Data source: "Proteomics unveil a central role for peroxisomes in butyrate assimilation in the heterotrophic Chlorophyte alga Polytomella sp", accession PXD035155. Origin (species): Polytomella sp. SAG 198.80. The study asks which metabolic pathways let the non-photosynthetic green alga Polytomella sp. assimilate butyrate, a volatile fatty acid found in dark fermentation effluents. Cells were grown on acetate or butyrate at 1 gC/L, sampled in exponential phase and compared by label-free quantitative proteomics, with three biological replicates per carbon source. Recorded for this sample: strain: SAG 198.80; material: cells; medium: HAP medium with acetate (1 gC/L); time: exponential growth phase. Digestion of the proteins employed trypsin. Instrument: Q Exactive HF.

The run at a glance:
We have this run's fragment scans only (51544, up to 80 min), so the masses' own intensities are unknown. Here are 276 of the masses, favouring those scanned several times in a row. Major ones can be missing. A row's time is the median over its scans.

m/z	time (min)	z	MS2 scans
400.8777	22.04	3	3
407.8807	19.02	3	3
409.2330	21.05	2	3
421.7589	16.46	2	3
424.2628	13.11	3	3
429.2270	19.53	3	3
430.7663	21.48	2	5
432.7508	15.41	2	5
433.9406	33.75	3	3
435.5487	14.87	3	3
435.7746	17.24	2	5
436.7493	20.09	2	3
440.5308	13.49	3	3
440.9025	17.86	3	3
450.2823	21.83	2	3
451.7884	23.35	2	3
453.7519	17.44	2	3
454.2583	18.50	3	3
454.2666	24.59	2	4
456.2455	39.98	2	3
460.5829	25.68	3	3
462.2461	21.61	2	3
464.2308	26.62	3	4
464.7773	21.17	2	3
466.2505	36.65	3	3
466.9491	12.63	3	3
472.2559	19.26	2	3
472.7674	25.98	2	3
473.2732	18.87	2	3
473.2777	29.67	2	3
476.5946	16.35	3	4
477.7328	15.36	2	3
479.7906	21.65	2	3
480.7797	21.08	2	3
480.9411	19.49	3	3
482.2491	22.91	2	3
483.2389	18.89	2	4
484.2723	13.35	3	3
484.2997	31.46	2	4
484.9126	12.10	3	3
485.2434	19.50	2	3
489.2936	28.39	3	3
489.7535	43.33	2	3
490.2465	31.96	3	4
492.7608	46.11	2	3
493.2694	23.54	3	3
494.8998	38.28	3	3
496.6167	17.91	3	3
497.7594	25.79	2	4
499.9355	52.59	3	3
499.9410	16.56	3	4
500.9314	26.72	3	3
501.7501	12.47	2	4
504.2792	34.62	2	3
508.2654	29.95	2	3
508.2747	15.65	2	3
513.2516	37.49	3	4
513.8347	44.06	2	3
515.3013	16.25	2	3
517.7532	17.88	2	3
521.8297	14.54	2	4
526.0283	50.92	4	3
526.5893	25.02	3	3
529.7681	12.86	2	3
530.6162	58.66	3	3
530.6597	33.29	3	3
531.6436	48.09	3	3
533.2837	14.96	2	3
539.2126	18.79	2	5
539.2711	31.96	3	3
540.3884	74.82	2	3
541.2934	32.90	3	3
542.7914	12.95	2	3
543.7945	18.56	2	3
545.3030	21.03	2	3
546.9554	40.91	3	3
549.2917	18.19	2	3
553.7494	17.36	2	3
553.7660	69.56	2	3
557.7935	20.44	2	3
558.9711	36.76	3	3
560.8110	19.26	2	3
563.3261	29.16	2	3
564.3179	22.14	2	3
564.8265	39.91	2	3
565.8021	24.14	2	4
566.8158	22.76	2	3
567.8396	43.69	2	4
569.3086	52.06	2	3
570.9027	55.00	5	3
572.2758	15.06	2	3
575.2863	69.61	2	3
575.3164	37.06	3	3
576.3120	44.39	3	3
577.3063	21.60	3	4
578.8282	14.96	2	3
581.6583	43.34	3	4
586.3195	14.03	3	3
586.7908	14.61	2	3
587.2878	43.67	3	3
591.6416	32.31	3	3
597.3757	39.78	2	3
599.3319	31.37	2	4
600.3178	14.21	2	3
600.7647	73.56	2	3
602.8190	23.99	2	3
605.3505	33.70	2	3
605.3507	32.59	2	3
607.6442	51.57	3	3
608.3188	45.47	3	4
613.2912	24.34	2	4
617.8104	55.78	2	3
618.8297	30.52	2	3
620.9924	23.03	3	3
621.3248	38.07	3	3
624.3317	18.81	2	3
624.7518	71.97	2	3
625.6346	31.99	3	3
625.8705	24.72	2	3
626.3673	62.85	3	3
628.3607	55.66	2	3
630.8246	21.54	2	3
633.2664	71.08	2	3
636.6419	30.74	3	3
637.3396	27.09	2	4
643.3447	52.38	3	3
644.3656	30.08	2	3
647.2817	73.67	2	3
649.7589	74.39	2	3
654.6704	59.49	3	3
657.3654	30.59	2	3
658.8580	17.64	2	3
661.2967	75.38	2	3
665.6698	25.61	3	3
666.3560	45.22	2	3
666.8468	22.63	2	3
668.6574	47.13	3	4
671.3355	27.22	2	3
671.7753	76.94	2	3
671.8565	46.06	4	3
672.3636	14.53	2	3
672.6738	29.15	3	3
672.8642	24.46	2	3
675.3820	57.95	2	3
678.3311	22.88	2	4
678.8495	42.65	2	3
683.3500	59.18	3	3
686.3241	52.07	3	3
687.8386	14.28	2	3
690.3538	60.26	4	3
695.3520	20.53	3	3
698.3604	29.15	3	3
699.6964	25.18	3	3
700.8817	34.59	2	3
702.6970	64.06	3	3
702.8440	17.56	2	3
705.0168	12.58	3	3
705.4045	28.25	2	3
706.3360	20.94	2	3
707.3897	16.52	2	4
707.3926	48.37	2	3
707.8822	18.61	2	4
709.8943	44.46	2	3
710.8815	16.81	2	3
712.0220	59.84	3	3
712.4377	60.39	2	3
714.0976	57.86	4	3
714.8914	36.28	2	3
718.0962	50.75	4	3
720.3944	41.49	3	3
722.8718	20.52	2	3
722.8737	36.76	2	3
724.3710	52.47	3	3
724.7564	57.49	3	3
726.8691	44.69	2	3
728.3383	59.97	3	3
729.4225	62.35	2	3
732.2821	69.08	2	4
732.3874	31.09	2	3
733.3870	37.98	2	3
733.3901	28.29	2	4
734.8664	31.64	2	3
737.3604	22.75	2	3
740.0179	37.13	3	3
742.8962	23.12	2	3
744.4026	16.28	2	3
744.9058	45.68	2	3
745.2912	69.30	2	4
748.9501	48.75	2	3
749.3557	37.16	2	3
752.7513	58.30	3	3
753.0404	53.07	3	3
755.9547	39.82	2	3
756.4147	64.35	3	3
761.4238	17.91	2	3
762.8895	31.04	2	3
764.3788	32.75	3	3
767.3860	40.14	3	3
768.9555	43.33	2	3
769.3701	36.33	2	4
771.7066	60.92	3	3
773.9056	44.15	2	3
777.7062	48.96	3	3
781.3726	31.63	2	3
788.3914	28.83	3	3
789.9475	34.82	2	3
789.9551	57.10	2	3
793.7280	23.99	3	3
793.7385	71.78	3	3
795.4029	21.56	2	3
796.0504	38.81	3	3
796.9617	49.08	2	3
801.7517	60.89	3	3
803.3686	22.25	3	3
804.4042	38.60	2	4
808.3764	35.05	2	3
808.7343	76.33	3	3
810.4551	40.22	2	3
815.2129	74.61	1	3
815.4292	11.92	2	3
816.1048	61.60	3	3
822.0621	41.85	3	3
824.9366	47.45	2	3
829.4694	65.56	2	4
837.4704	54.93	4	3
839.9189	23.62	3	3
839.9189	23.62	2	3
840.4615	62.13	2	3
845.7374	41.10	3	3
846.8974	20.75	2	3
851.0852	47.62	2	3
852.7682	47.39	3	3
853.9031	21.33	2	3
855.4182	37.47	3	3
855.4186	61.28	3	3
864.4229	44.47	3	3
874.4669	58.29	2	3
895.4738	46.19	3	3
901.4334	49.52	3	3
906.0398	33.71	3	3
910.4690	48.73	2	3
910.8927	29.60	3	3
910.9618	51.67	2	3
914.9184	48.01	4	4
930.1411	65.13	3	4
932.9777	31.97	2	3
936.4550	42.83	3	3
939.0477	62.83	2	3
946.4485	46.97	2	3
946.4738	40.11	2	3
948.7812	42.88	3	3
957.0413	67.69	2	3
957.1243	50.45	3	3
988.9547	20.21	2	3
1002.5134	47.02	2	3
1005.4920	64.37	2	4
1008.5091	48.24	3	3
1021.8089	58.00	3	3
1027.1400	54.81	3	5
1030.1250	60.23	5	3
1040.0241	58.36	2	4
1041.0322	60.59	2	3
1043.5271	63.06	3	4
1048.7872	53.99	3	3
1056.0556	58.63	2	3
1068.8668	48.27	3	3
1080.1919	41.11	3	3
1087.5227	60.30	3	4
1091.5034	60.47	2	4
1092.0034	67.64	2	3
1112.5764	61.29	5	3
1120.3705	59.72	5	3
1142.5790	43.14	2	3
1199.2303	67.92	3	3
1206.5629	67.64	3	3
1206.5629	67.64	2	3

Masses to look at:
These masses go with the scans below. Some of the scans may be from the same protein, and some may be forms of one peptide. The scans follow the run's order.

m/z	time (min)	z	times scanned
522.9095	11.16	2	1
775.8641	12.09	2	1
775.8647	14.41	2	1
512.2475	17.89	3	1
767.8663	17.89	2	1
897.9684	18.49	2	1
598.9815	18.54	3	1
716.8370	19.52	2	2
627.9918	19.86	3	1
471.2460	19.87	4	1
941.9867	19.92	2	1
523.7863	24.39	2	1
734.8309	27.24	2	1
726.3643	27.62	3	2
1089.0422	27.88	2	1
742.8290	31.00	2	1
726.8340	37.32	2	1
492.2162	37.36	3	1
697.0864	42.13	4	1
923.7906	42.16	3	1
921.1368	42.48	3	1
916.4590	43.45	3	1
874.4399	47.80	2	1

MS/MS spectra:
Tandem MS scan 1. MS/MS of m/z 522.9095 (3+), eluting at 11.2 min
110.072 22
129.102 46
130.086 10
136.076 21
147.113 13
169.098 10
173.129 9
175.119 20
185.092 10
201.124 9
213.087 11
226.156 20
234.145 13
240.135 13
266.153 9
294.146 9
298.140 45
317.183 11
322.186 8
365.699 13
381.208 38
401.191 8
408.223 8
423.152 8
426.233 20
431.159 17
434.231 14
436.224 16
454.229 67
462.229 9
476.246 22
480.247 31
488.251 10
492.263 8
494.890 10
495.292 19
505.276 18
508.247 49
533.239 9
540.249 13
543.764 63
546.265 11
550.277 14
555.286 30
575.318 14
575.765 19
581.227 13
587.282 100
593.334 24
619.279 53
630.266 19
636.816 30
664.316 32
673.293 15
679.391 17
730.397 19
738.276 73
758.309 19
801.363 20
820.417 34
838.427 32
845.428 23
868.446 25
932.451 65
Interpreted peaks: 587.282 is y11-CH4SO++, 932.451 is y8+, 543.764 is y10-CH4SO++, 619.279 is y11++, 508.247 is y9-CH4SO++, 129.102 is y1-H2O+, 480.247 is y4+, 593.334 is y5+, 845.428 is y7+, 110.072 is imm. H, 730.397 is y6+, 575.765 is y10++, 575.318 is y5-H2O+, 365.699 is y6++, 147.113 is y1+, 234.145 is y2+, 540.249 is y9++, 213.087 is b2-H2O+, 317.183 is y3-CH4SO+, 130.086 is y1-NH3+, 462.229 is y4-H2O+
Peptide: ETVSAM(ox)SDHIVM(ox)SK
Est. probability: 99%
Source protein: Elongation factor Tu, chloroplastic (PPAR00522_LOCUS3207, A0A6U0UDS7, Polytomella parva)

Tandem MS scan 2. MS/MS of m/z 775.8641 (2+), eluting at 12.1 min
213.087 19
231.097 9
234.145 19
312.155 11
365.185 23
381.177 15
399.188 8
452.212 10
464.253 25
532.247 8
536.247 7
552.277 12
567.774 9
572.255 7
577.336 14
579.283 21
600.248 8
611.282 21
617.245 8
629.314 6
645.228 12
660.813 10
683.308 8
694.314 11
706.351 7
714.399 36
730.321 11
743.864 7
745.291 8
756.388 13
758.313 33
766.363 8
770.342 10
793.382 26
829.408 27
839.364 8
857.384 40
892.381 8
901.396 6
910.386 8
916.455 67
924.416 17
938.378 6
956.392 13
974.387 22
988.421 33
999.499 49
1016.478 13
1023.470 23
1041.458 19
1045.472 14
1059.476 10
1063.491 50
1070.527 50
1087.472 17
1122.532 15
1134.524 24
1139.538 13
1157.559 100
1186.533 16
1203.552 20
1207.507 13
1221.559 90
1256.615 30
Relative to scan 1, this peptide measures about 15.99 Da lighter. Recurring here: that scan's y2+. Shifted by that mass, divided by the ion's charge: that scan's y4+ to 464.253, y5+ to 577.336, y6+ to 714.399, y8+ to 916.455, y9++ to 532.247.
Interpreted peaks: 1157.559 is y11-CH4SO+, 1221.559 is y11+, 916.455 is y8+, 1063.491 is y9+, 1070.527 is y10-CH4SO+, 714.399 is y6+, 464.253 is y4+, 1134.524 is y10+, 365.185 is y3+, 1023.470 is b10-CH4SO+, 974.387 is b9+, 611.282 is y11++, 579.283 is y11-CH4SO++, 1203.552 is y11-H2O+, 213.087 is b2-H2O+, 234.145 is y2+, 1087.472 is b10+, 1186.533 is b11+, 1045.472 is y9-H2O+, 577.336 is y5+, 312.155 is b3-H2O+, 660.813 is y12++, 1059.476 is a10+, 231.097 is b2+, 567.774 is y10++, 532.247 is y9++, 399.188 is b4-H2O+, 910.386 is b9-CH4SO+, 743.864 is precursor-CH4SO++
Peptide: ETVSAM(ox)SDHIVMSK
Est. probability: 99%
Source protein: Elongation factor Tu, chloroplastic (PPAR00522_LOCUS3207, A0A6U0UDS7, Polytomella parva)

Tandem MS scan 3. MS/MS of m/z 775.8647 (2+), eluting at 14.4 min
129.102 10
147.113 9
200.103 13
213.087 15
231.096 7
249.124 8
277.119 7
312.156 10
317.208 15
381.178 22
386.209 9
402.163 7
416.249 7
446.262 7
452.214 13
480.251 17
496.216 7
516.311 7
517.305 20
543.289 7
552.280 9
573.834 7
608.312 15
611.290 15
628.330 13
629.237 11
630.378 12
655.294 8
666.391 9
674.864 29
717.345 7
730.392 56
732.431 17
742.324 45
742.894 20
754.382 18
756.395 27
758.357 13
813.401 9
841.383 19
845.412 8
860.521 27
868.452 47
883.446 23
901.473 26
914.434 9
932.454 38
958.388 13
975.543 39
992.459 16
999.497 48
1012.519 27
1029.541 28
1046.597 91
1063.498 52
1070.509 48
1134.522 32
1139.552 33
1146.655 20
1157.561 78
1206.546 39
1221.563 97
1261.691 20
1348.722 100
The same precursor as scan 2, but 2 min later. A modification may sit on another residue here, which would move the fragments between the two sites. Shared peaks include that scan's b2+, y9+, y10+, y11+ and y11++.
Interpreted peaks: 1221.563 is y11+, 1157.561 is y11-CH4SO+, 730.392 is y6+, 1063.498 is y9+, 999.497 is y9-CH4SO+, 868.452 is y8-CH4SO+, 932.454 is y8+, 1134.522 is y10+, 381.178 is y3+, 480.251 is y4+, 611.290 is y11++, 213.087 is b2-H2O+, 958.388 is b9+, 312.156 is b3-H2O+, 129.102 is y1-H2O+, 914.434 is y8-H2O+, 147.113 is y1+, 666.391 is y6-CH4SO+, 845.412 is y7+, 231.096 is b2+, 416.249 is y4-CH4SO+
Peptide: ETVSAMSDHIVM(ox)SK
Est. probability: 99%
Source protein: Elongation factor Tu, chloroplastic (PPAR00522_LOCUS3207, A0A6U0UDS7, Polytomella parva)

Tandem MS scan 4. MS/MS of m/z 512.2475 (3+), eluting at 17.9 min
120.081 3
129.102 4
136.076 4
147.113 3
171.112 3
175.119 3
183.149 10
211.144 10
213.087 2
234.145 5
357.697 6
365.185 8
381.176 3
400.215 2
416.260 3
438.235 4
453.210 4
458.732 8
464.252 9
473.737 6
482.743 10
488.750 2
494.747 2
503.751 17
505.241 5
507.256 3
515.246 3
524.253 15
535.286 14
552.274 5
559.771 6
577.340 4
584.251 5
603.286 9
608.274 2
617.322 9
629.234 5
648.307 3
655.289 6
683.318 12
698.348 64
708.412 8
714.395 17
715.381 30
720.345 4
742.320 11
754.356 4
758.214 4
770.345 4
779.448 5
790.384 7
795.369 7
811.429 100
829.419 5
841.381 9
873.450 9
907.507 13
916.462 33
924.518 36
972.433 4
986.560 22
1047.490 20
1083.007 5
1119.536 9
Against scan 2, this peptide measures about 15.99 Da lighter. The peaks in common include that scan's y2+, y3+, y4+, y5+, y6+ and y8+. Shifted by that mass, divided by the ion's charge: that scan's y9+ to 1047.490, y9++ to 524.253, y10++ to 559.771, y11++ to 603.286.
Interpreted peaks: 916.462 is y8+, 1047.490 is y9+, 714.395 is y6+, 524.253 is y9++, 464.252 is y4+, 603.286 is y11++, 458.732 is y8++, 365.185 is y3+, 559.771 is y10++, 357.697 is y6++, 829.419 is y7+, 234.145 is y2+, 577.340 is y5+, 453.210 is internal SDHI, 129.102 is y1-H2O+, 147.113 is y1+, 515.246 is y9-H2O++, 213.087 is b2-H2O+
Peptide: ETVSAMSDHIVMSK
Est. probability: 99%
Source protein: Elongation factor Tu, chloroplastic (PPAR00522_LOCUS3207, A0A6U0UDS7, Polytomella parva)

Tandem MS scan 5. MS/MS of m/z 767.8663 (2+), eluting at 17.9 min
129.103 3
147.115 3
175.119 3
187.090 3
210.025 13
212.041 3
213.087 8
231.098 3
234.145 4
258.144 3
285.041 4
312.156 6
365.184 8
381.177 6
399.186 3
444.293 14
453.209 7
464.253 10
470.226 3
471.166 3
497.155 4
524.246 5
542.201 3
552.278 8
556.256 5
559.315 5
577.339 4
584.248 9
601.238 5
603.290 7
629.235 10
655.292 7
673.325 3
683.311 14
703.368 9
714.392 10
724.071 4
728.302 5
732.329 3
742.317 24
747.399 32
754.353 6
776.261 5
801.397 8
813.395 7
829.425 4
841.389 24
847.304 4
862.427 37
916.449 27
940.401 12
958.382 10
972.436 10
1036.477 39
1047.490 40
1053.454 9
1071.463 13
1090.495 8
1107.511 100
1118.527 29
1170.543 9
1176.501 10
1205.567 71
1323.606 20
Same neutral mass as scan 4, at another charge and at about the same time. Shared peaks include that scan's y4+, y5+, y6+, y7+, y8+, y9+, y9++ and y11++.
Interpreted peaks: 1205.567 is y11+, 1047.490 is y9+, 1118.527 is y10+, 916.449 is y8+, 1071.463 is b10+, 940.401 is b9-H2O+, 714.392 is y6+, 464.253 is y4+, 958.382 is b9+, 1053.454 is b10-H2O+, 1170.543 is b11+, 213.087 is b2-H2O+, 365.184 is y3+, 603.290 is y11++, 453.209 is internal SDHI, 312.156 is b3-H2O+, 524.246 is y9++, 577.339 is y5+, 829.425 is y7+, 234.145 is y2+, 470.226 is b5-H2O+, 231.098 is b2+, 399.186 is b4-H2O+, 129.103 is y1-H2O+, 147.115 is y1+, 471.166 is internal MSDH, 258.144 is internal VSA
Peptide: ETVSAMSDHIVMSK
Est. probability: 99%
Source protein: Elongation factor Tu, chloroplastic (PPAR00522_LOCUS3207, A0A6U0UDS7, Polytomella parva)

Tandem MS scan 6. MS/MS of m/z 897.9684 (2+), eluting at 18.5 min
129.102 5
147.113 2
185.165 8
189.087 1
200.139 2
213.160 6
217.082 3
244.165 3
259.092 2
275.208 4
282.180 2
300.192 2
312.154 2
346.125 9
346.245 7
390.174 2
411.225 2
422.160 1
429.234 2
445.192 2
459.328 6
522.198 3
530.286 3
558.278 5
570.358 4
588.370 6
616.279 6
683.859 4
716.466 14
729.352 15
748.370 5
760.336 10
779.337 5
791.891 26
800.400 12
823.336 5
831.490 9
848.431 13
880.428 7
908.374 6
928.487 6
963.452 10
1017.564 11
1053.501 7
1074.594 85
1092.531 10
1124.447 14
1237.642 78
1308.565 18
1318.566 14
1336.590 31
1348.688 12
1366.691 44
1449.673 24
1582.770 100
Interpreted peaks: 1582.770 is y13+, 1074.594 is y9+, 1237.642 is y10+, 1366.691 is y11+, 1336.590 is b11+, 791.891 is y13++, 1449.673 is b12+, 716.466 is y6+, 848.431 is y14++, 1348.688 is y11-H2O+, 1017.564 is y8+, 831.490 is y7+, 346.125 is internal SEE, 185.165 is a2+, 346.245 is y3+, 459.328 is y4+, 588.370 is y5+, 213.160 is b2+, 558.278 is b5+, 129.102 is y1-H2O+, 748.370 is y12++, 683.859 is y11++, 275.208 is y2+, 570.358 is y5-H2O+, 217.082 is internal SE, 522.198 is internal YGWD, 429.234 is b4+, 147.113 is y1+, 411.225 is b4-H2O+, 200.139 is internal AK, 300.192 is b3+, 259.092 is internal EE, 282.180 is b3-H2O+, 189.087 is internal SE-CO
Peptide: VLSEEYGWDKEIAKK
Est. probability: 99%
Source protein: Elongation factor Tu, chloroplastic (PPAR00522_LOCUS3207, A0A6U0UDS7, Polytomella parva)

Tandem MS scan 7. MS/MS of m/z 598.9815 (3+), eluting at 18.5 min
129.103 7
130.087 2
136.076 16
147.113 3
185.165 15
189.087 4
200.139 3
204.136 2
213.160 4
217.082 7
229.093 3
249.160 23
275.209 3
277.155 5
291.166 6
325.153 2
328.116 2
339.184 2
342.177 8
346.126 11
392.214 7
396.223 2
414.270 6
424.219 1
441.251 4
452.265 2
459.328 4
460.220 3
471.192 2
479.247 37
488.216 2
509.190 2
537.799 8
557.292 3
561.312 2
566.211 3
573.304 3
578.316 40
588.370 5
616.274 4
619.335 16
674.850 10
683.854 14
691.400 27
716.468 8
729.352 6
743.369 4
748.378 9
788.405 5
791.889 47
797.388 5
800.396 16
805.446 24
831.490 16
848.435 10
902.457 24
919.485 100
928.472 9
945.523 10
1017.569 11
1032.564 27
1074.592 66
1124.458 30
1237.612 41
The same neutral mass as scan 6, in a different charge state and at about the same time. The peaks in common include scan 6's y6+, y7+, y8+, y9+, y11++, y12++, y13++ and y14++.
Interpreted peaks: 1074.592 is y9+, 791.889 is y13++, 619.335 is y10++, 831.490 is y7+, 136.076 is imm. Y, 185.165 is a2+, 683.854 is y11++, 1017.569 is y8+, 346.126 is internal SEE, 674.850 is y11-H2O++, 848.435 is y14++, 748.378 is y12++, 537.799 is y9++, 716.468 is y6+, 129.103 is y1-H2O+, 588.370 is y5+, 459.328 is y4+, 213.160 is b2+, 275.209 is y2+, 147.113 is y1+, 509.190 is internal SEEY, 328.116 is internal SEE-H2O, 130.087 is y1-NH3+
Peptide: VLSEEYGWDKEIAKK
Est. probability: 99%
Source protein: Elongation factor Tu, chloroplastic (PPAR00522_LOCUS3207, A0A6U0UDS7, Polytomella parva)

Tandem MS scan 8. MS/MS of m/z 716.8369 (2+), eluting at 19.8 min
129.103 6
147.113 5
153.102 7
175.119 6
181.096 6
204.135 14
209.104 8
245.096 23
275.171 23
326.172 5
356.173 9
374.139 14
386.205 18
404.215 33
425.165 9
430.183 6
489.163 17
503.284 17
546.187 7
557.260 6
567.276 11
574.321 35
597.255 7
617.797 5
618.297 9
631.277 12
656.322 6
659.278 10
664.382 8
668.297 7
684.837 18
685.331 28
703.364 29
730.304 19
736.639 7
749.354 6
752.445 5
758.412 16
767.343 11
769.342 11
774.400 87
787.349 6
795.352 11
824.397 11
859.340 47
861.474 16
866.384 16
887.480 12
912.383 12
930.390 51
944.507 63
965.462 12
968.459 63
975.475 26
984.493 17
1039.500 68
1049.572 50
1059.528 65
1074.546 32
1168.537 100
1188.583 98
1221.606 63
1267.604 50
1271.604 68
Interpreted peaks: 1188.583 is y12+, 774.400 is y8+, 1059.528 is y11+, 944.507 is y10+, 930.390 is b9+, 574.321 is y6+, 404.215 is y4+, 703.364 is y7+, 245.096 is b2+, 275.171 is y3+, 730.304 is b7+, 386.205 is y4-H2O+, 684.837 is precursor-CH4SO++, 503.284 is y5+, 489.163 is b4+, 204.135 is y2+, 374.139 is b3+, 912.383 is b9-H2O+, 887.480 is y9+, 631.277 is a6+, 965.462 is b10-CH4SO+, 795.352 is b8-CH4SO+, 659.278 is b6+, 425.165 is b4-CH4SO+, 546.187 is b5+, 181.096 is b2-CH4SO+, 129.103 is y1-H2O+, 147.113 is y1+
Peptide: PM(ox)EDGLAEAVEAGK
Est. probability: 95%
Source protein: Elongation factor Tu, chloroplastic (PPAR00522_LOCUS3207, A0A6U0UDS7, Polytomella parva)

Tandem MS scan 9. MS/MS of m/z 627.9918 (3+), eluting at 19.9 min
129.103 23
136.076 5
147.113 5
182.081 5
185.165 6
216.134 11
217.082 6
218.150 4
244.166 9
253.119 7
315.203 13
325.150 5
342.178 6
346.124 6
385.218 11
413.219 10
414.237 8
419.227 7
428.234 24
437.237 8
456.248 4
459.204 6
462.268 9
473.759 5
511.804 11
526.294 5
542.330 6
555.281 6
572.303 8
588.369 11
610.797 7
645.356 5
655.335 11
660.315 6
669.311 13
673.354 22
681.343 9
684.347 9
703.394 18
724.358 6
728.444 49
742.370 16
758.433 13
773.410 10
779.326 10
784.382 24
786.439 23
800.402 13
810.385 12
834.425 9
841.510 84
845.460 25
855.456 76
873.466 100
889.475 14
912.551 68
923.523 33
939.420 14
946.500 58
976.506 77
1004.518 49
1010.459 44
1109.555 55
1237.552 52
Interpreted peaks: 946.500 is y8+, 1109.555 is y9+, 784.382 is y13++, 129.103 is y1-H2O+, 703.394 is y6+, 889.475 is y7+, 315.203 is b3+, 588.369 is y5+, 216.134 is b2+, 773.410 is b7+, 610.797 is y10-H2O++, 555.281 is y9++, 147.113 is y1+, 136.076 is imm. Y, 473.759 is y8++, 218.150 is y2+
Peptide: SKVLSEEYGWDKEIAK
Est. probability: 99%
Source protein: Elongation factor Tu, chloroplastic (PPAR00522_LOCUS3207, A0A6U0UDS7, Polytomella parva)

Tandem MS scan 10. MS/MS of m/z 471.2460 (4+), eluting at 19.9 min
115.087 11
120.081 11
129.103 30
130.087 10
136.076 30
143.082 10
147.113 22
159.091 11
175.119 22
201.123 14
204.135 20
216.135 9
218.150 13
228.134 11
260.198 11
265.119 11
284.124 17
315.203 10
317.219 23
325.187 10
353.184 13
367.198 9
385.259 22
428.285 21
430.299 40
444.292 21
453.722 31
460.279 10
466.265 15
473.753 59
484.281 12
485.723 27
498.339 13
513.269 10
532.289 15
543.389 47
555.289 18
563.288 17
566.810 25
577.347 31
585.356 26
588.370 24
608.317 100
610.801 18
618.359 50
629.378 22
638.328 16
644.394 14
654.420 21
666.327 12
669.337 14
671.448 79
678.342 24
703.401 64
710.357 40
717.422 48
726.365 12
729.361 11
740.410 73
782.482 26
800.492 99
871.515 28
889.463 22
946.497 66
The same neutral mass as scan 9, in a different charge state and at about the same time. The peaks in common include scan 9's y1+, y2+, y5+, y6+, y7+, y8+, y8++ and y9++.
Interpreted peaks: 946.497 is y8+, 703.401 is y6+, 473.753 is y8++, 129.103 is y1-H2O+, 136.076 is imm. Y, 588.370 is y5+, 889.463 is y7+, 147.113 is y1+, 428.285 is b4+, 555.289 is y9++, 610.801 is y10-H2O++, 201.123 is y2-NH3+, 218.150 is y2+, 159.091 is imm. W, 460.279 is y4+, 315.203 is b3+, 130.087 is y1-NH3+, 216.135 is b2+
Peptide: SKVLSEEYGWDKEIAK
Est. probability: 99%
Source protein: Elongation factor Tu, chloroplastic (PPAR00522_LOCUS3207, A0A6U0UDS7, Polytomella parva)

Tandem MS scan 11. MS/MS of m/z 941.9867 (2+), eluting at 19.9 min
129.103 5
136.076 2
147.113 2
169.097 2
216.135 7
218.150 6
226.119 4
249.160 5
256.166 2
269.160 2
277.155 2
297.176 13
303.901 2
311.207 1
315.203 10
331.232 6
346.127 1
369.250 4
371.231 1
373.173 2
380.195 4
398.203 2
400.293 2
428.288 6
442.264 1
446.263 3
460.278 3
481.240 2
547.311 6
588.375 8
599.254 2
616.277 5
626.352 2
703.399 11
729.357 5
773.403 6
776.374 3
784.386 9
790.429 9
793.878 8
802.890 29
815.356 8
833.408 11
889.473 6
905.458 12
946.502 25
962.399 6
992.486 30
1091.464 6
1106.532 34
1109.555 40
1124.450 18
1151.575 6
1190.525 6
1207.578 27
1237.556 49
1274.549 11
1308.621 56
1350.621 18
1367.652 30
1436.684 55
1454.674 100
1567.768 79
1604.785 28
Interpreted peaks: 1454.674 is y12+, 1567.768 is y13+, 1436.684 is y12-H2O+, 1109.555 is y9+, 1367.652 is y11+, 946.502 is y8+, 1350.621 is y11-NH3+, 703.399 is y6+, 315.203 is b3+, 784.386 is y13++, 588.375 is y5+, 216.135 is b2+, 428.288 is b4+, 889.473 is y7+, 218.150 is y2+, 331.232 is y3+, 773.403 is b7+, 129.103 is y1-H2O+, 776.374 is b13++, 460.278 is y4+, 626.352 is b6-H2O+, 147.113 is y1+, 400.293 is a4+, 136.076 is imm. Y, 373.173 is internal DKE, 346.127 is internal SEE, 442.264 is y4-H2O+, 371.231 is internal KEI
Peptide: SKVLSEEYGWDKEIAK selected as M+1
Est. probability: 99%
Source protein: Elongation factor Tu, chloroplastic (PPAR00522_LOCUS3207, A0A6U0UDS7, Polytomella parva)

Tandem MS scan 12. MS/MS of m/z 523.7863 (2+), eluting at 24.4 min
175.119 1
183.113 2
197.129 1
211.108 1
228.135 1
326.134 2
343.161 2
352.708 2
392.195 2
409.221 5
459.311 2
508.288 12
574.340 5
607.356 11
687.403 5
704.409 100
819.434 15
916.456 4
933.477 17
Interpreted peaks: 704.409 is y6+, 933.477 is y8+, 819.434 is y7+, 508.288 is y4+, 607.356 is y5+, 409.221 is y3+, 916.456 is y8-NH3+, 352.708 is y6++, 326.134 is b3-NH3+, 392.195 is y3-NH3+, 343.161 is b3+, 197.129 is internal PV, 228.135 is b2+, 175.119 is y1+, 211.108 is b2-NH3+
Peptide: INDPVVSFR
Est. probability: 99%
Source protein: Elongation factor Tu, chloroplastic (PPAR00522_LOCUS3207, A0A6U0UDS7, Polytomella parva)

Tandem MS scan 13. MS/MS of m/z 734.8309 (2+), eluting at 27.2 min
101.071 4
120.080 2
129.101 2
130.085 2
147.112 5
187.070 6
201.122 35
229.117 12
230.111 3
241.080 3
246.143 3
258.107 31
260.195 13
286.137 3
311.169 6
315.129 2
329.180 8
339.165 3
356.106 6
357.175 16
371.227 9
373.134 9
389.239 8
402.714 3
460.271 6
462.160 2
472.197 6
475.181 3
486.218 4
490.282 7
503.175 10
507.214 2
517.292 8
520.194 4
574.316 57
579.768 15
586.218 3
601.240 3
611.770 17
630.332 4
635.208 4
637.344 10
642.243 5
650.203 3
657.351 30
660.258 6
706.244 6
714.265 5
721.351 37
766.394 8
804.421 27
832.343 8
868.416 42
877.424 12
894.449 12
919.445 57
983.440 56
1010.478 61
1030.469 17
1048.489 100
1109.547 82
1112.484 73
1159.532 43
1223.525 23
Interpreted peaks: 1048.489 is y10-CH4SO+, 1112.484 is y10+, 919.445 is y9-CH4SO+, 574.316 is y6+, 983.440 is y9+, 868.416 is y8+, 721.351 is y7+, 201.122 is a2+, 258.107 is internal QE, 657.351 is y7-CH4SO+, 804.421 is y8-CH4SO+, 1223.525 is y11-NH3+, 611.770 is y11-H2O++, 357.175 is b3+, 260.195 is y2+, 229.117 is b2+, 373.134 is internal QED, 371.227 is y3-H2O+, 389.239 is y3+, 517.292 is y5+, 329.180 is a3+, 460.271 is y4+, 147.112 is y1+, 486.218 is b4+, 101.071 is imm. Q, 601.240 is b5+, 339.165 is b3-H2O+, 230.111 is internal QE-CO, 129.101 is y1-H2O+, 120.080 is imm. F, 315.129 is internal GGAE, 130.085 is y1-NH3+
Peptide: DLQEDFM(ox)GGAELK
Est. probability: 99%
Source protein: Elongation factor Tu, chloroplastic (PPAR00522_LOCUS3207, A0A6U0UDS7, Polytomella parva)

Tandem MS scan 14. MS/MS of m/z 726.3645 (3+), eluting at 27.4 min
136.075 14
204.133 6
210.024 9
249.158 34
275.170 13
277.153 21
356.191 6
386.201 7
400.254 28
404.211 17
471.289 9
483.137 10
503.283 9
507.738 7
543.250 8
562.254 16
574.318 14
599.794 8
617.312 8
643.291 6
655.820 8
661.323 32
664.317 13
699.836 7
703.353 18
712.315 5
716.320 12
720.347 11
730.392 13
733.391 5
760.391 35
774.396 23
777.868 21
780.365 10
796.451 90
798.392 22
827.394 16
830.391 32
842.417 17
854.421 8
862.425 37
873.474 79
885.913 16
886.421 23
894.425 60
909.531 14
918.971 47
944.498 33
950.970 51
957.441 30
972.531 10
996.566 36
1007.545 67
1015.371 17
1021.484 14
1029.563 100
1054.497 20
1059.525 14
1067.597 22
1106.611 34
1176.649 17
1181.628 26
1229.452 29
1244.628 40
Relative to scan 8, the neutral mass is about 744.41 Da heavier. Shared peaks include that scan's y3+, y4+, y5+, y6+, y7+, y8+, y10+ and y11+.
Interpreted peaks: 894.425 is y17++, 950.970 is y18++, 918.971 is y18-CH4SO++, 862.425 is y17-CH4SO++, 249.158 is a2+, 944.498 is y10+, 830.391 is y16++, 886.421 is y17-NH3++ iso1, 774.396 is y8+, 277.153 is b2+, 703.353 is y7+, 404.211 is y4+, 885.913 is y17-NH3++, 574.318 is y6+, 136.075 is imm. Y, 1059.525 is y11+, 275.170 is y3+, 503.283 is y5+, 386.201 is y4-H2O+, 204.133 is y2+
Peptide: LYIQARPM(ox)EDGLAEAVEAGK
Est. probability: 99%
Source protein: Elongation factor Tu, chloroplastic (PPAR00522_LOCUS3207, A0A6U0UDS7, Polytomella parva)

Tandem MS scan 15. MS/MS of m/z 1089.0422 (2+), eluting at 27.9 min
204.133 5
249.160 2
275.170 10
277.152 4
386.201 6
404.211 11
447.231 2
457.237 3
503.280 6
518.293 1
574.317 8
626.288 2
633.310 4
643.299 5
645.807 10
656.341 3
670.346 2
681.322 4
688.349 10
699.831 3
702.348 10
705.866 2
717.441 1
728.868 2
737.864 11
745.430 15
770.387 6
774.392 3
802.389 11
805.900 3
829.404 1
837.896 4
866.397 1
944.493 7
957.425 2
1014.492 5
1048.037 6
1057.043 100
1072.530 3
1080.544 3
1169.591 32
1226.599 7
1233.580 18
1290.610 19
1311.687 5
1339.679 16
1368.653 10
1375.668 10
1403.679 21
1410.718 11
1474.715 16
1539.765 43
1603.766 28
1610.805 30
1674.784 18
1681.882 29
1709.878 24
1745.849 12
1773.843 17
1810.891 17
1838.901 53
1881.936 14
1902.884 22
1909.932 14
The same neutral mass as scan 14, in a different charge state. The peaks in common include that scan's b2+, y2+, y3+, y4+, y5+, y6+, y8+ and y10+.
Interpreted peaks: 1057.043 is precursor-CH4SO++, 1539.765 is b14-CH4SO+, 1169.591 is b10-CH4SO+, 1610.805 is b15-CH4SO+, 1603.766 is b14+, 1709.878 is b16-CH4SO+, 1403.679 is b12+, 1290.610 is b11+, 1233.580 is b10+, 1674.784 is b15+, 1474.715 is b13+, 745.430 is b6+, 737.864 is b13++, 404.211 is y4+, 802.389 is b14++, 1410.718 is b13-CH4SO+, 645.807 is b11++, 1368.653 is y14-CH4SO+, 702.348 is b12++, 275.170 is y3+, 574.317 is y6+, 1226.599 is b11-CH4SO+, 944.493 is y10+, 503.280 is y5+, 386.201 is y4-H2O+, 204.133 is y2+, 837.896 is b15++, 277.152 is b2+, 774.392 is y8+, 728.868 is b13-H2O++, 249.160 is a2+, 518.293 is b4+, 829.404 is b15-NH3++
Peptide: LYIQARPM(ox)EDGLAEAVEAGK
Est. probability: 99%
Source protein: Elongation factor Tu, chloroplastic (PPAR00522_LOCUS3207, A0A6U0UDS7, Polytomella parva)

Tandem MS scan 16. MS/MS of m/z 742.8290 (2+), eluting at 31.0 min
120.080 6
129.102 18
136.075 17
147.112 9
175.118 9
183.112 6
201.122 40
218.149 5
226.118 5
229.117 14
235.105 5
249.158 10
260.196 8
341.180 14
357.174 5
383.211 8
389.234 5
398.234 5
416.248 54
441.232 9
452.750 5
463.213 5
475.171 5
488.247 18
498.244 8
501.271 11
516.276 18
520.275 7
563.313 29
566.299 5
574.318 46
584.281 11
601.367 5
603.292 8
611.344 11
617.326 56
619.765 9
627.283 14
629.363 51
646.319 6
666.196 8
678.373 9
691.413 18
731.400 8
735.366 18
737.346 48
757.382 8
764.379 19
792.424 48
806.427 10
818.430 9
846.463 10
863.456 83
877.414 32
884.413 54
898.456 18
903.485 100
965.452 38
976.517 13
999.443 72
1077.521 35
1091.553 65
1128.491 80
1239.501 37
Relative to scan 13, the neutral mass is about 16.00 Da heavier. The peaks in common include that scan's b2+, b3+, y1+, y2+, y3+ and y6+. Shifted by that mass: that scan's y7+ to 737.346, y8+ to 884.413, y9+ to 999.443, y10+ to 1128.491.
Interpreted peaks: 1128.491 is y10+, 999.443 is y9+, 884.413 is y8+, 737.346 is y7+, 574.318 is y6+, 201.122 is a2+, 1239.501 is y11-NH3+, 129.102 is y1-H2O+, 229.117 is b2+, 147.112 is y1+, 619.765 is y11-H2O++, 260.196 is y2+, 120.080 is imm. F, 389.234 is y3+, 357.174 is b3+
Peptide: DLQEDFM(diox)GGAELK
Est. probability: 90%
Source protein: Elongation factor Tu, chloroplastic (PPAR00522_LOCUS3207, A0A6U0UDS7, Polytomella parva)

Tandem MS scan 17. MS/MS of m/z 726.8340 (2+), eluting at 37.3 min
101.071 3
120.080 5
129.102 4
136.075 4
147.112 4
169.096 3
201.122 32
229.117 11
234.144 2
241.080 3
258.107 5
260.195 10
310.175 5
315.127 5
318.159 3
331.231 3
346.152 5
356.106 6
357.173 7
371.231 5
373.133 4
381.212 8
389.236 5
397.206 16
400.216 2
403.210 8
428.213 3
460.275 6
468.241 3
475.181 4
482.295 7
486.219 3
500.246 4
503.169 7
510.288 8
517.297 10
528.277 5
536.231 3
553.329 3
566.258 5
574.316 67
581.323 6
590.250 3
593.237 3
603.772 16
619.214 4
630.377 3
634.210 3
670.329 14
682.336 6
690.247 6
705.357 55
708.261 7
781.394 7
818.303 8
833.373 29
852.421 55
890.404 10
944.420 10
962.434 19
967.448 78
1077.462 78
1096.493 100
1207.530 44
Compared with scan 13, the neutral mass is about 15.99 Da lighter. The peaks in common include scan 13's b3+, b4+, y1+, y2+, y3+, y4+, y5+ and y6+. Moved by the same mass: scan 13's y7+ to 705.357, y8+ to 852.421, y9+ to 967.448, y10+ to 1096.493.
Interpreted peaks: 1096.493 is y10+, 967.448 is y9+, 574.316 is y6+, 705.357 is y7+, 852.421 is y8+, 1207.530 is y11-NH3+, 201.122 is a2+, 603.772 is y11-H2O++, 229.117 is b2+, 260.195 is y2+, 517.297 is y5+, 357.173 is b3+, 460.275 is y4+, 258.107 is internal QE, 315.127 is internal GGAE, 120.080 is imm. F, 371.231 is y3-H2O+, 389.236 is y3+, 147.112 is y1+, 373.133 is internal QED, 129.102 is y1-H2O+, 101.071 is imm. Q, 486.219 is b4+
Peptide: DLQEDFMGGAELK
Est. probability: 99%
Source protein: Elongation factor Tu, chloroplastic (PPAR00522_LOCUS3207, A0A6U0UDS7, Polytomella parva)

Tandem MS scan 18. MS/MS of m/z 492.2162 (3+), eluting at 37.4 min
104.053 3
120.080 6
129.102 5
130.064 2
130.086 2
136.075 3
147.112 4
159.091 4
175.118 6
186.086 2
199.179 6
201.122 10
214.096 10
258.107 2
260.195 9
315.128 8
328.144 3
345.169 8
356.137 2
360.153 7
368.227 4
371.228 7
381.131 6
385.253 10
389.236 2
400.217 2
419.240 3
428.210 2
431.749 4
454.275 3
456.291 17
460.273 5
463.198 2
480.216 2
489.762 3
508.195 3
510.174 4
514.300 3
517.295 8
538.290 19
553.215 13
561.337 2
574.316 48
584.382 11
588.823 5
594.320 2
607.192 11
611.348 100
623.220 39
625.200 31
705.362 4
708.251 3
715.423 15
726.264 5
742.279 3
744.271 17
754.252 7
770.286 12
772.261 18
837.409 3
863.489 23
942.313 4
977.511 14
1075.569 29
Relative to scan 17, the neutral mass is about 21.97 Da heavier. Shared peaks include that scan's y1+, y2+, y3+, y4+, y5+, y6+ and y7+. Shifted by that mass: that scan's b4+ to 508.195.
Interpreted peaks: 574.316 is y6+, 623.220 is b5+, 770.286 is b6+, 201.122 is a2+, 260.195 is y2+, 517.295 is y5+, 315.128 is internal GGAE, 371.228 is y3-H2O+, 120.080 is imm. F, 129.102 is y1-H2O+, 460.273 is y4+, 147.112 is y1+, 705.362 is y7+, 508.195 is b4+, 104.053 is imm. M, 389.236 is y3+, 186.086 is internal GGA, 130.086 is y1-NH3+, 258.107 is internal GAE
Peptide: DLQEDFMGGAELK and a sodium ion in place of a proton (+21.982 Da), position not fixed by the fragments
Est. probability: 90%
Source protein: Elongation factor Tu, chloroplastic (PPAR00522_LOCUS3207, A0A6U0UDS7, Polytomella parva)

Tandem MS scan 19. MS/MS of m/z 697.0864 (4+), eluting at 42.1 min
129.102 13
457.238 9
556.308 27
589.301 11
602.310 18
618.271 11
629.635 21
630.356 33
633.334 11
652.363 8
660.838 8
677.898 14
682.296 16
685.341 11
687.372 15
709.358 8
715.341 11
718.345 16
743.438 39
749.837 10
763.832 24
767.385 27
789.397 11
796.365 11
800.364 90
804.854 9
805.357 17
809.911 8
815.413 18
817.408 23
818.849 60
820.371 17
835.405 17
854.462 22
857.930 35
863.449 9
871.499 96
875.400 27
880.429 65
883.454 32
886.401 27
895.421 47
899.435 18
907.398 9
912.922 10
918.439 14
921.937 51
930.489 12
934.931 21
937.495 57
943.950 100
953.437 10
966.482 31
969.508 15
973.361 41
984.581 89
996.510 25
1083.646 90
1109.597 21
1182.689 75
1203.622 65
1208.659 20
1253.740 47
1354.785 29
Interpreted peaks: nothing assigned
Peptide: unassigned

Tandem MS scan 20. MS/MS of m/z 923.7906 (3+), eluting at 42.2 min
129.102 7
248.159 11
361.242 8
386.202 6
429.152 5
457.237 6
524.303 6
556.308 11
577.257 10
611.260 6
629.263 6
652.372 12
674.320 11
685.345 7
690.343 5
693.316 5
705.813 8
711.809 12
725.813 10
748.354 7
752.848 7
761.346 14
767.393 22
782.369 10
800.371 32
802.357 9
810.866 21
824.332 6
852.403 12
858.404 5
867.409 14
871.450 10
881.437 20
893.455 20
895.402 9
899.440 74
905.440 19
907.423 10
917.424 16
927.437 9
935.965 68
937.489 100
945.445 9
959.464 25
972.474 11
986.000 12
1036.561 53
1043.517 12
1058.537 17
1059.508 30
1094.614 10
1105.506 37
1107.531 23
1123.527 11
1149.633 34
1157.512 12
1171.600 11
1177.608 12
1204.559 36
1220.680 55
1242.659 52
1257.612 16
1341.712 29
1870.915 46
Interpreted peaks: nothing assigned
Peptide: none found

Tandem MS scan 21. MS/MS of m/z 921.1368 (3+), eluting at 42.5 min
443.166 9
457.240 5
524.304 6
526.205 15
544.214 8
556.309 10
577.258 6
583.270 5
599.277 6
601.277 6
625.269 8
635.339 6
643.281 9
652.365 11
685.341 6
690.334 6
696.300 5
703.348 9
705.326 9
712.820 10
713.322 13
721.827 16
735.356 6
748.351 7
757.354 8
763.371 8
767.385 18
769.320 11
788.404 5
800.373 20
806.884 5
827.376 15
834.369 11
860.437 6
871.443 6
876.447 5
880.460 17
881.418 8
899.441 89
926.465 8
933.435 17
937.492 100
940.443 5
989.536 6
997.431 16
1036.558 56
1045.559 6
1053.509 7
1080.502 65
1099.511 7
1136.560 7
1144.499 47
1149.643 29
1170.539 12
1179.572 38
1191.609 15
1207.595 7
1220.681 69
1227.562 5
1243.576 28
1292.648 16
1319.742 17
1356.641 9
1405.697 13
Interpreted peaks: 937.492 is y8+, 899.441 is b8+, 1220.681 is y11+, 1036.558 is y9+, 1149.643 is y10+, 800.373 is b7+, 767.385 is y6+, 1319.742 is y12+, 880.460 is y7+, 721.827 is b13++, 713.322 is b13-NH3++, 1170.539 is b10+, 652.365 is y5+, 556.309 is b5+, 712.820 is b13-H2O++, 443.166 is internal PC(pam)GN, 643.281 is internal PC(pam)GNTV, 881.418 is b8-H2O+, 544.214 is internal PC(pam)GNT, 685.341 is b6+, 524.304 is y4+, 871.443 is a8+, 635.339 is y5-NH3+, 577.258 is b10-NH3++, 806.884 is b15++, 1227.562 is b11+, 457.240 is b4+
Peptide: KQEAVEDVPC(pam)GNTVALVGLDQYITK
Est. probability: 70%
Source protein: Elongation factor Tu, chloroplastic (PPAR00522_LOCUS3207, A0A6U0UDS7, Polytomella parva), if the peptide is right

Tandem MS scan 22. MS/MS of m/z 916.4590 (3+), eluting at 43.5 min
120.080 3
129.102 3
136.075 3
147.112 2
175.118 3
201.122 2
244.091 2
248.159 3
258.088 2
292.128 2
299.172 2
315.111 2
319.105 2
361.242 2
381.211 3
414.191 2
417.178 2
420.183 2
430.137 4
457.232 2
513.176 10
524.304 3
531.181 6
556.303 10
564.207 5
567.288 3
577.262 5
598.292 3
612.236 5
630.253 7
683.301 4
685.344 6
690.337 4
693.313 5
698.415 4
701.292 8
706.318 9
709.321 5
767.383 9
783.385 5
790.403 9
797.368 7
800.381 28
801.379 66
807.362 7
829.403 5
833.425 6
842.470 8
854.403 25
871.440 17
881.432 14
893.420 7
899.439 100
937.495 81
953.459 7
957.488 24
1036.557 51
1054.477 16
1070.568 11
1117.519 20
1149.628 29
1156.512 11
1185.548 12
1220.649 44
Interpreted peaks: 899.439 is b8+, 937.495 is y8+, 1036.557 is y9+, 1149.628 is y10+, 800.381 is b7+, 871.440 is a8+, 881.432 is b8-H2O+, 1185.548 is b22-NH3++, 1156.512 is b10+, 556.303 is b5+, 706.318 is b13-NH3++, 767.383 is y6+, 685.344 is b6+, 524.304 is y4+, 129.102 is y1-H2O+, 136.075 is imm. Y, 120.080 is b2-H2O++, 248.159 is y2+, 315.111 is internal PC(cam)G, 258.088 is internal PC(cam), 147.112 is y1+, 361.242 is y3+, 201.122 is internal TV, 292.128 is internal QY, 457.232 is b4+, 244.091 is internal DQ
Peptide: KQEAVEDVPC(cam)GNTVALVGLDQYITK
Est. probability: 99%
Source protein: Elongation factor Tu, chloroplastic (PPAR00522_LOCUS3207, A0A6U0UDS7, Polytomella parva)

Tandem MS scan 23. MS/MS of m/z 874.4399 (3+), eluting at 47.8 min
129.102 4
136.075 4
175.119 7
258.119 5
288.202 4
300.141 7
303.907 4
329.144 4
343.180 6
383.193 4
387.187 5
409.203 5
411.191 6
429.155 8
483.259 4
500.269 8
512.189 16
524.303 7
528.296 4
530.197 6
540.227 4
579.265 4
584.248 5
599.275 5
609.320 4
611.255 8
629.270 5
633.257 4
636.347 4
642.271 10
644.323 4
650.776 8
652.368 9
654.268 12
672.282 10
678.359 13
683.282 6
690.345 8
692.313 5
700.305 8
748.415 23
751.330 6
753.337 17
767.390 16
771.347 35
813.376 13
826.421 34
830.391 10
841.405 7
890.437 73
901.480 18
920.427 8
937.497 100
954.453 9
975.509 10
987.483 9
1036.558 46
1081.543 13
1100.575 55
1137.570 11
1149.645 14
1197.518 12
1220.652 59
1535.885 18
Interpreted peaks: 937.497 is y8+, 1036.558 is y9+, 771.347 is b7+, 753.337 is b7-H2O+, 767.390 is y6+, 1149.645 is y10+, 654.268 is b6-H2O+, 1137.570 is y21-NH3++, 672.282 is b6+, 652.368 is y5+, 429.155 is internal PC(cam)GN, 524.303 is y4+, 411.191 is b4-NH3+, 530.197 is internal PC(cam)GNT, 629.270 is internal PC(cam)GNTV, 540.227 is b5-NH3+, 129.102 is y1-H2O+, 136.075 is imm. Y, 329.144 is b3+
Peptide: QEAVEDVPC(cam)GNTVALVGLDQYITK selected as M+2
Est. probability: 90%
Source protein: Elongation factor Tu, chloroplastic (PPAR00522_LOCUS3207, A0A6U0UDS7, Polytomella parva)

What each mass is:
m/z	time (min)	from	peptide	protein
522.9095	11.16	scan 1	ETVSAM(ox)SDHIVM(ox)SK	Elongation factor Tu, chloroplastic (A0A6U0UDS7)
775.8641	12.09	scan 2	ETVSAM(ox)SDHIVMSK	Elongation factor Tu, chloroplastic (A0A6U0UDS7)
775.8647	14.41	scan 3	ETVSAMSDHIVM(ox)SK	Elongation factor Tu, chloroplastic (A0A6U0UDS7)
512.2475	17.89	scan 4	ETVSAMSDHIVMSK	Elongation factor Tu, chloroplastic (A0A6U0UDS7)
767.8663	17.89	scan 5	ETVSAMSDHIVMSK	Elongation factor Tu, chloroplastic (A0A6U0UDS7)
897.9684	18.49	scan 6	VLSEEYGWDKEIAKK	Elongation factor Tu, chloroplastic (A0A6U0UDS7)
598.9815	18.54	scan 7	VLSEEYGWDKEIAKK	Elongation factor Tu, chloroplastic (A0A6U0UDS7)
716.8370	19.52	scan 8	PM(ox)EDGLAEAVEAGK	Elongation factor Tu, chloroplastic (A0A6U0UDS7)
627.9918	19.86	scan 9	SKVLSEEYGWDKEIAK	Elongation factor Tu, chloroplastic (A0A6U0UDS7)
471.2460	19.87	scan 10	SKVLSEEYGWDKEIAK	Elongation factor Tu, chloroplastic (A0A6U0UDS7)
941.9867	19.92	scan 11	SKVLSEEYGWDKEIAK selected as M+1	Elongation factor Tu, chloroplastic (A0A6U0UDS7)
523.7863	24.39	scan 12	INDPVVSFR	Elongation factor Tu, chloroplastic (A0A6U0UDS7)
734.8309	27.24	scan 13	DLQEDFM(ox)GGAELK	Elongation factor Tu, chloroplastic (A0A6U0UDS7)
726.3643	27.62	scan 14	LYIQARPM(ox)EDGLAEAVEAGK	Elongation factor Tu, chloroplastic (A0A6U0UDS7)
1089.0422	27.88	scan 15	LYIQARPM(ox)EDGLAEAVEAGK	Elongation factor Tu, chloroplastic (A0A6U0UDS7)
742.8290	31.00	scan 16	DLQEDFM(diox)GGAELK	Elongation factor Tu, chloroplastic (A0A6U0UDS7)
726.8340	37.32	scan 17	DLQEDFMGGAELK	Elongation factor Tu, chloroplastic (A0A6U0UDS7)
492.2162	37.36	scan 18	DLQEDFMGGAELK, carrying a sodium ion in place of a proton (+21.982 Da) at an undetermined site	Elongation factor Tu, chloroplastic (A0A6U0UDS7)
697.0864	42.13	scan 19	not assigned	-
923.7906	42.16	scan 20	not assigned	-
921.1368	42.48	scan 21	KQEAVEDVPC(pam)GNTVALVGLDQYITK (uncertain)	Elongation factor Tu, chloroplastic (A0A6U0UDS7), if the peptide is right
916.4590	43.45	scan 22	KQEAVEDVPC(cam)GNTVALVGLDQYITK	Elongation factor Tu, chloroplastic (A0A6U0UDS7)
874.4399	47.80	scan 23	QEAVEDVPC(cam)GNTVALVGLDQYITK selected as M+2	Elongation factor Tu, chloroplastic (A0A6U0UDS7)

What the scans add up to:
- Scans 1, 2, 3, 4, 5, 6, 7, 8, 9, 10, 11, 12, 13, 14, 15, 16, 17, 18, 22 and 23: 9 peptides of Elongation factor Tu, chloroplastic (PPAR00522_LOCUS3207, A0A6U0UDS7, Polytomella parva). These scans cover residues 441-465, 546-581, 589-608 and 619-635 of its 845 residues. Scan 21 may belong here too.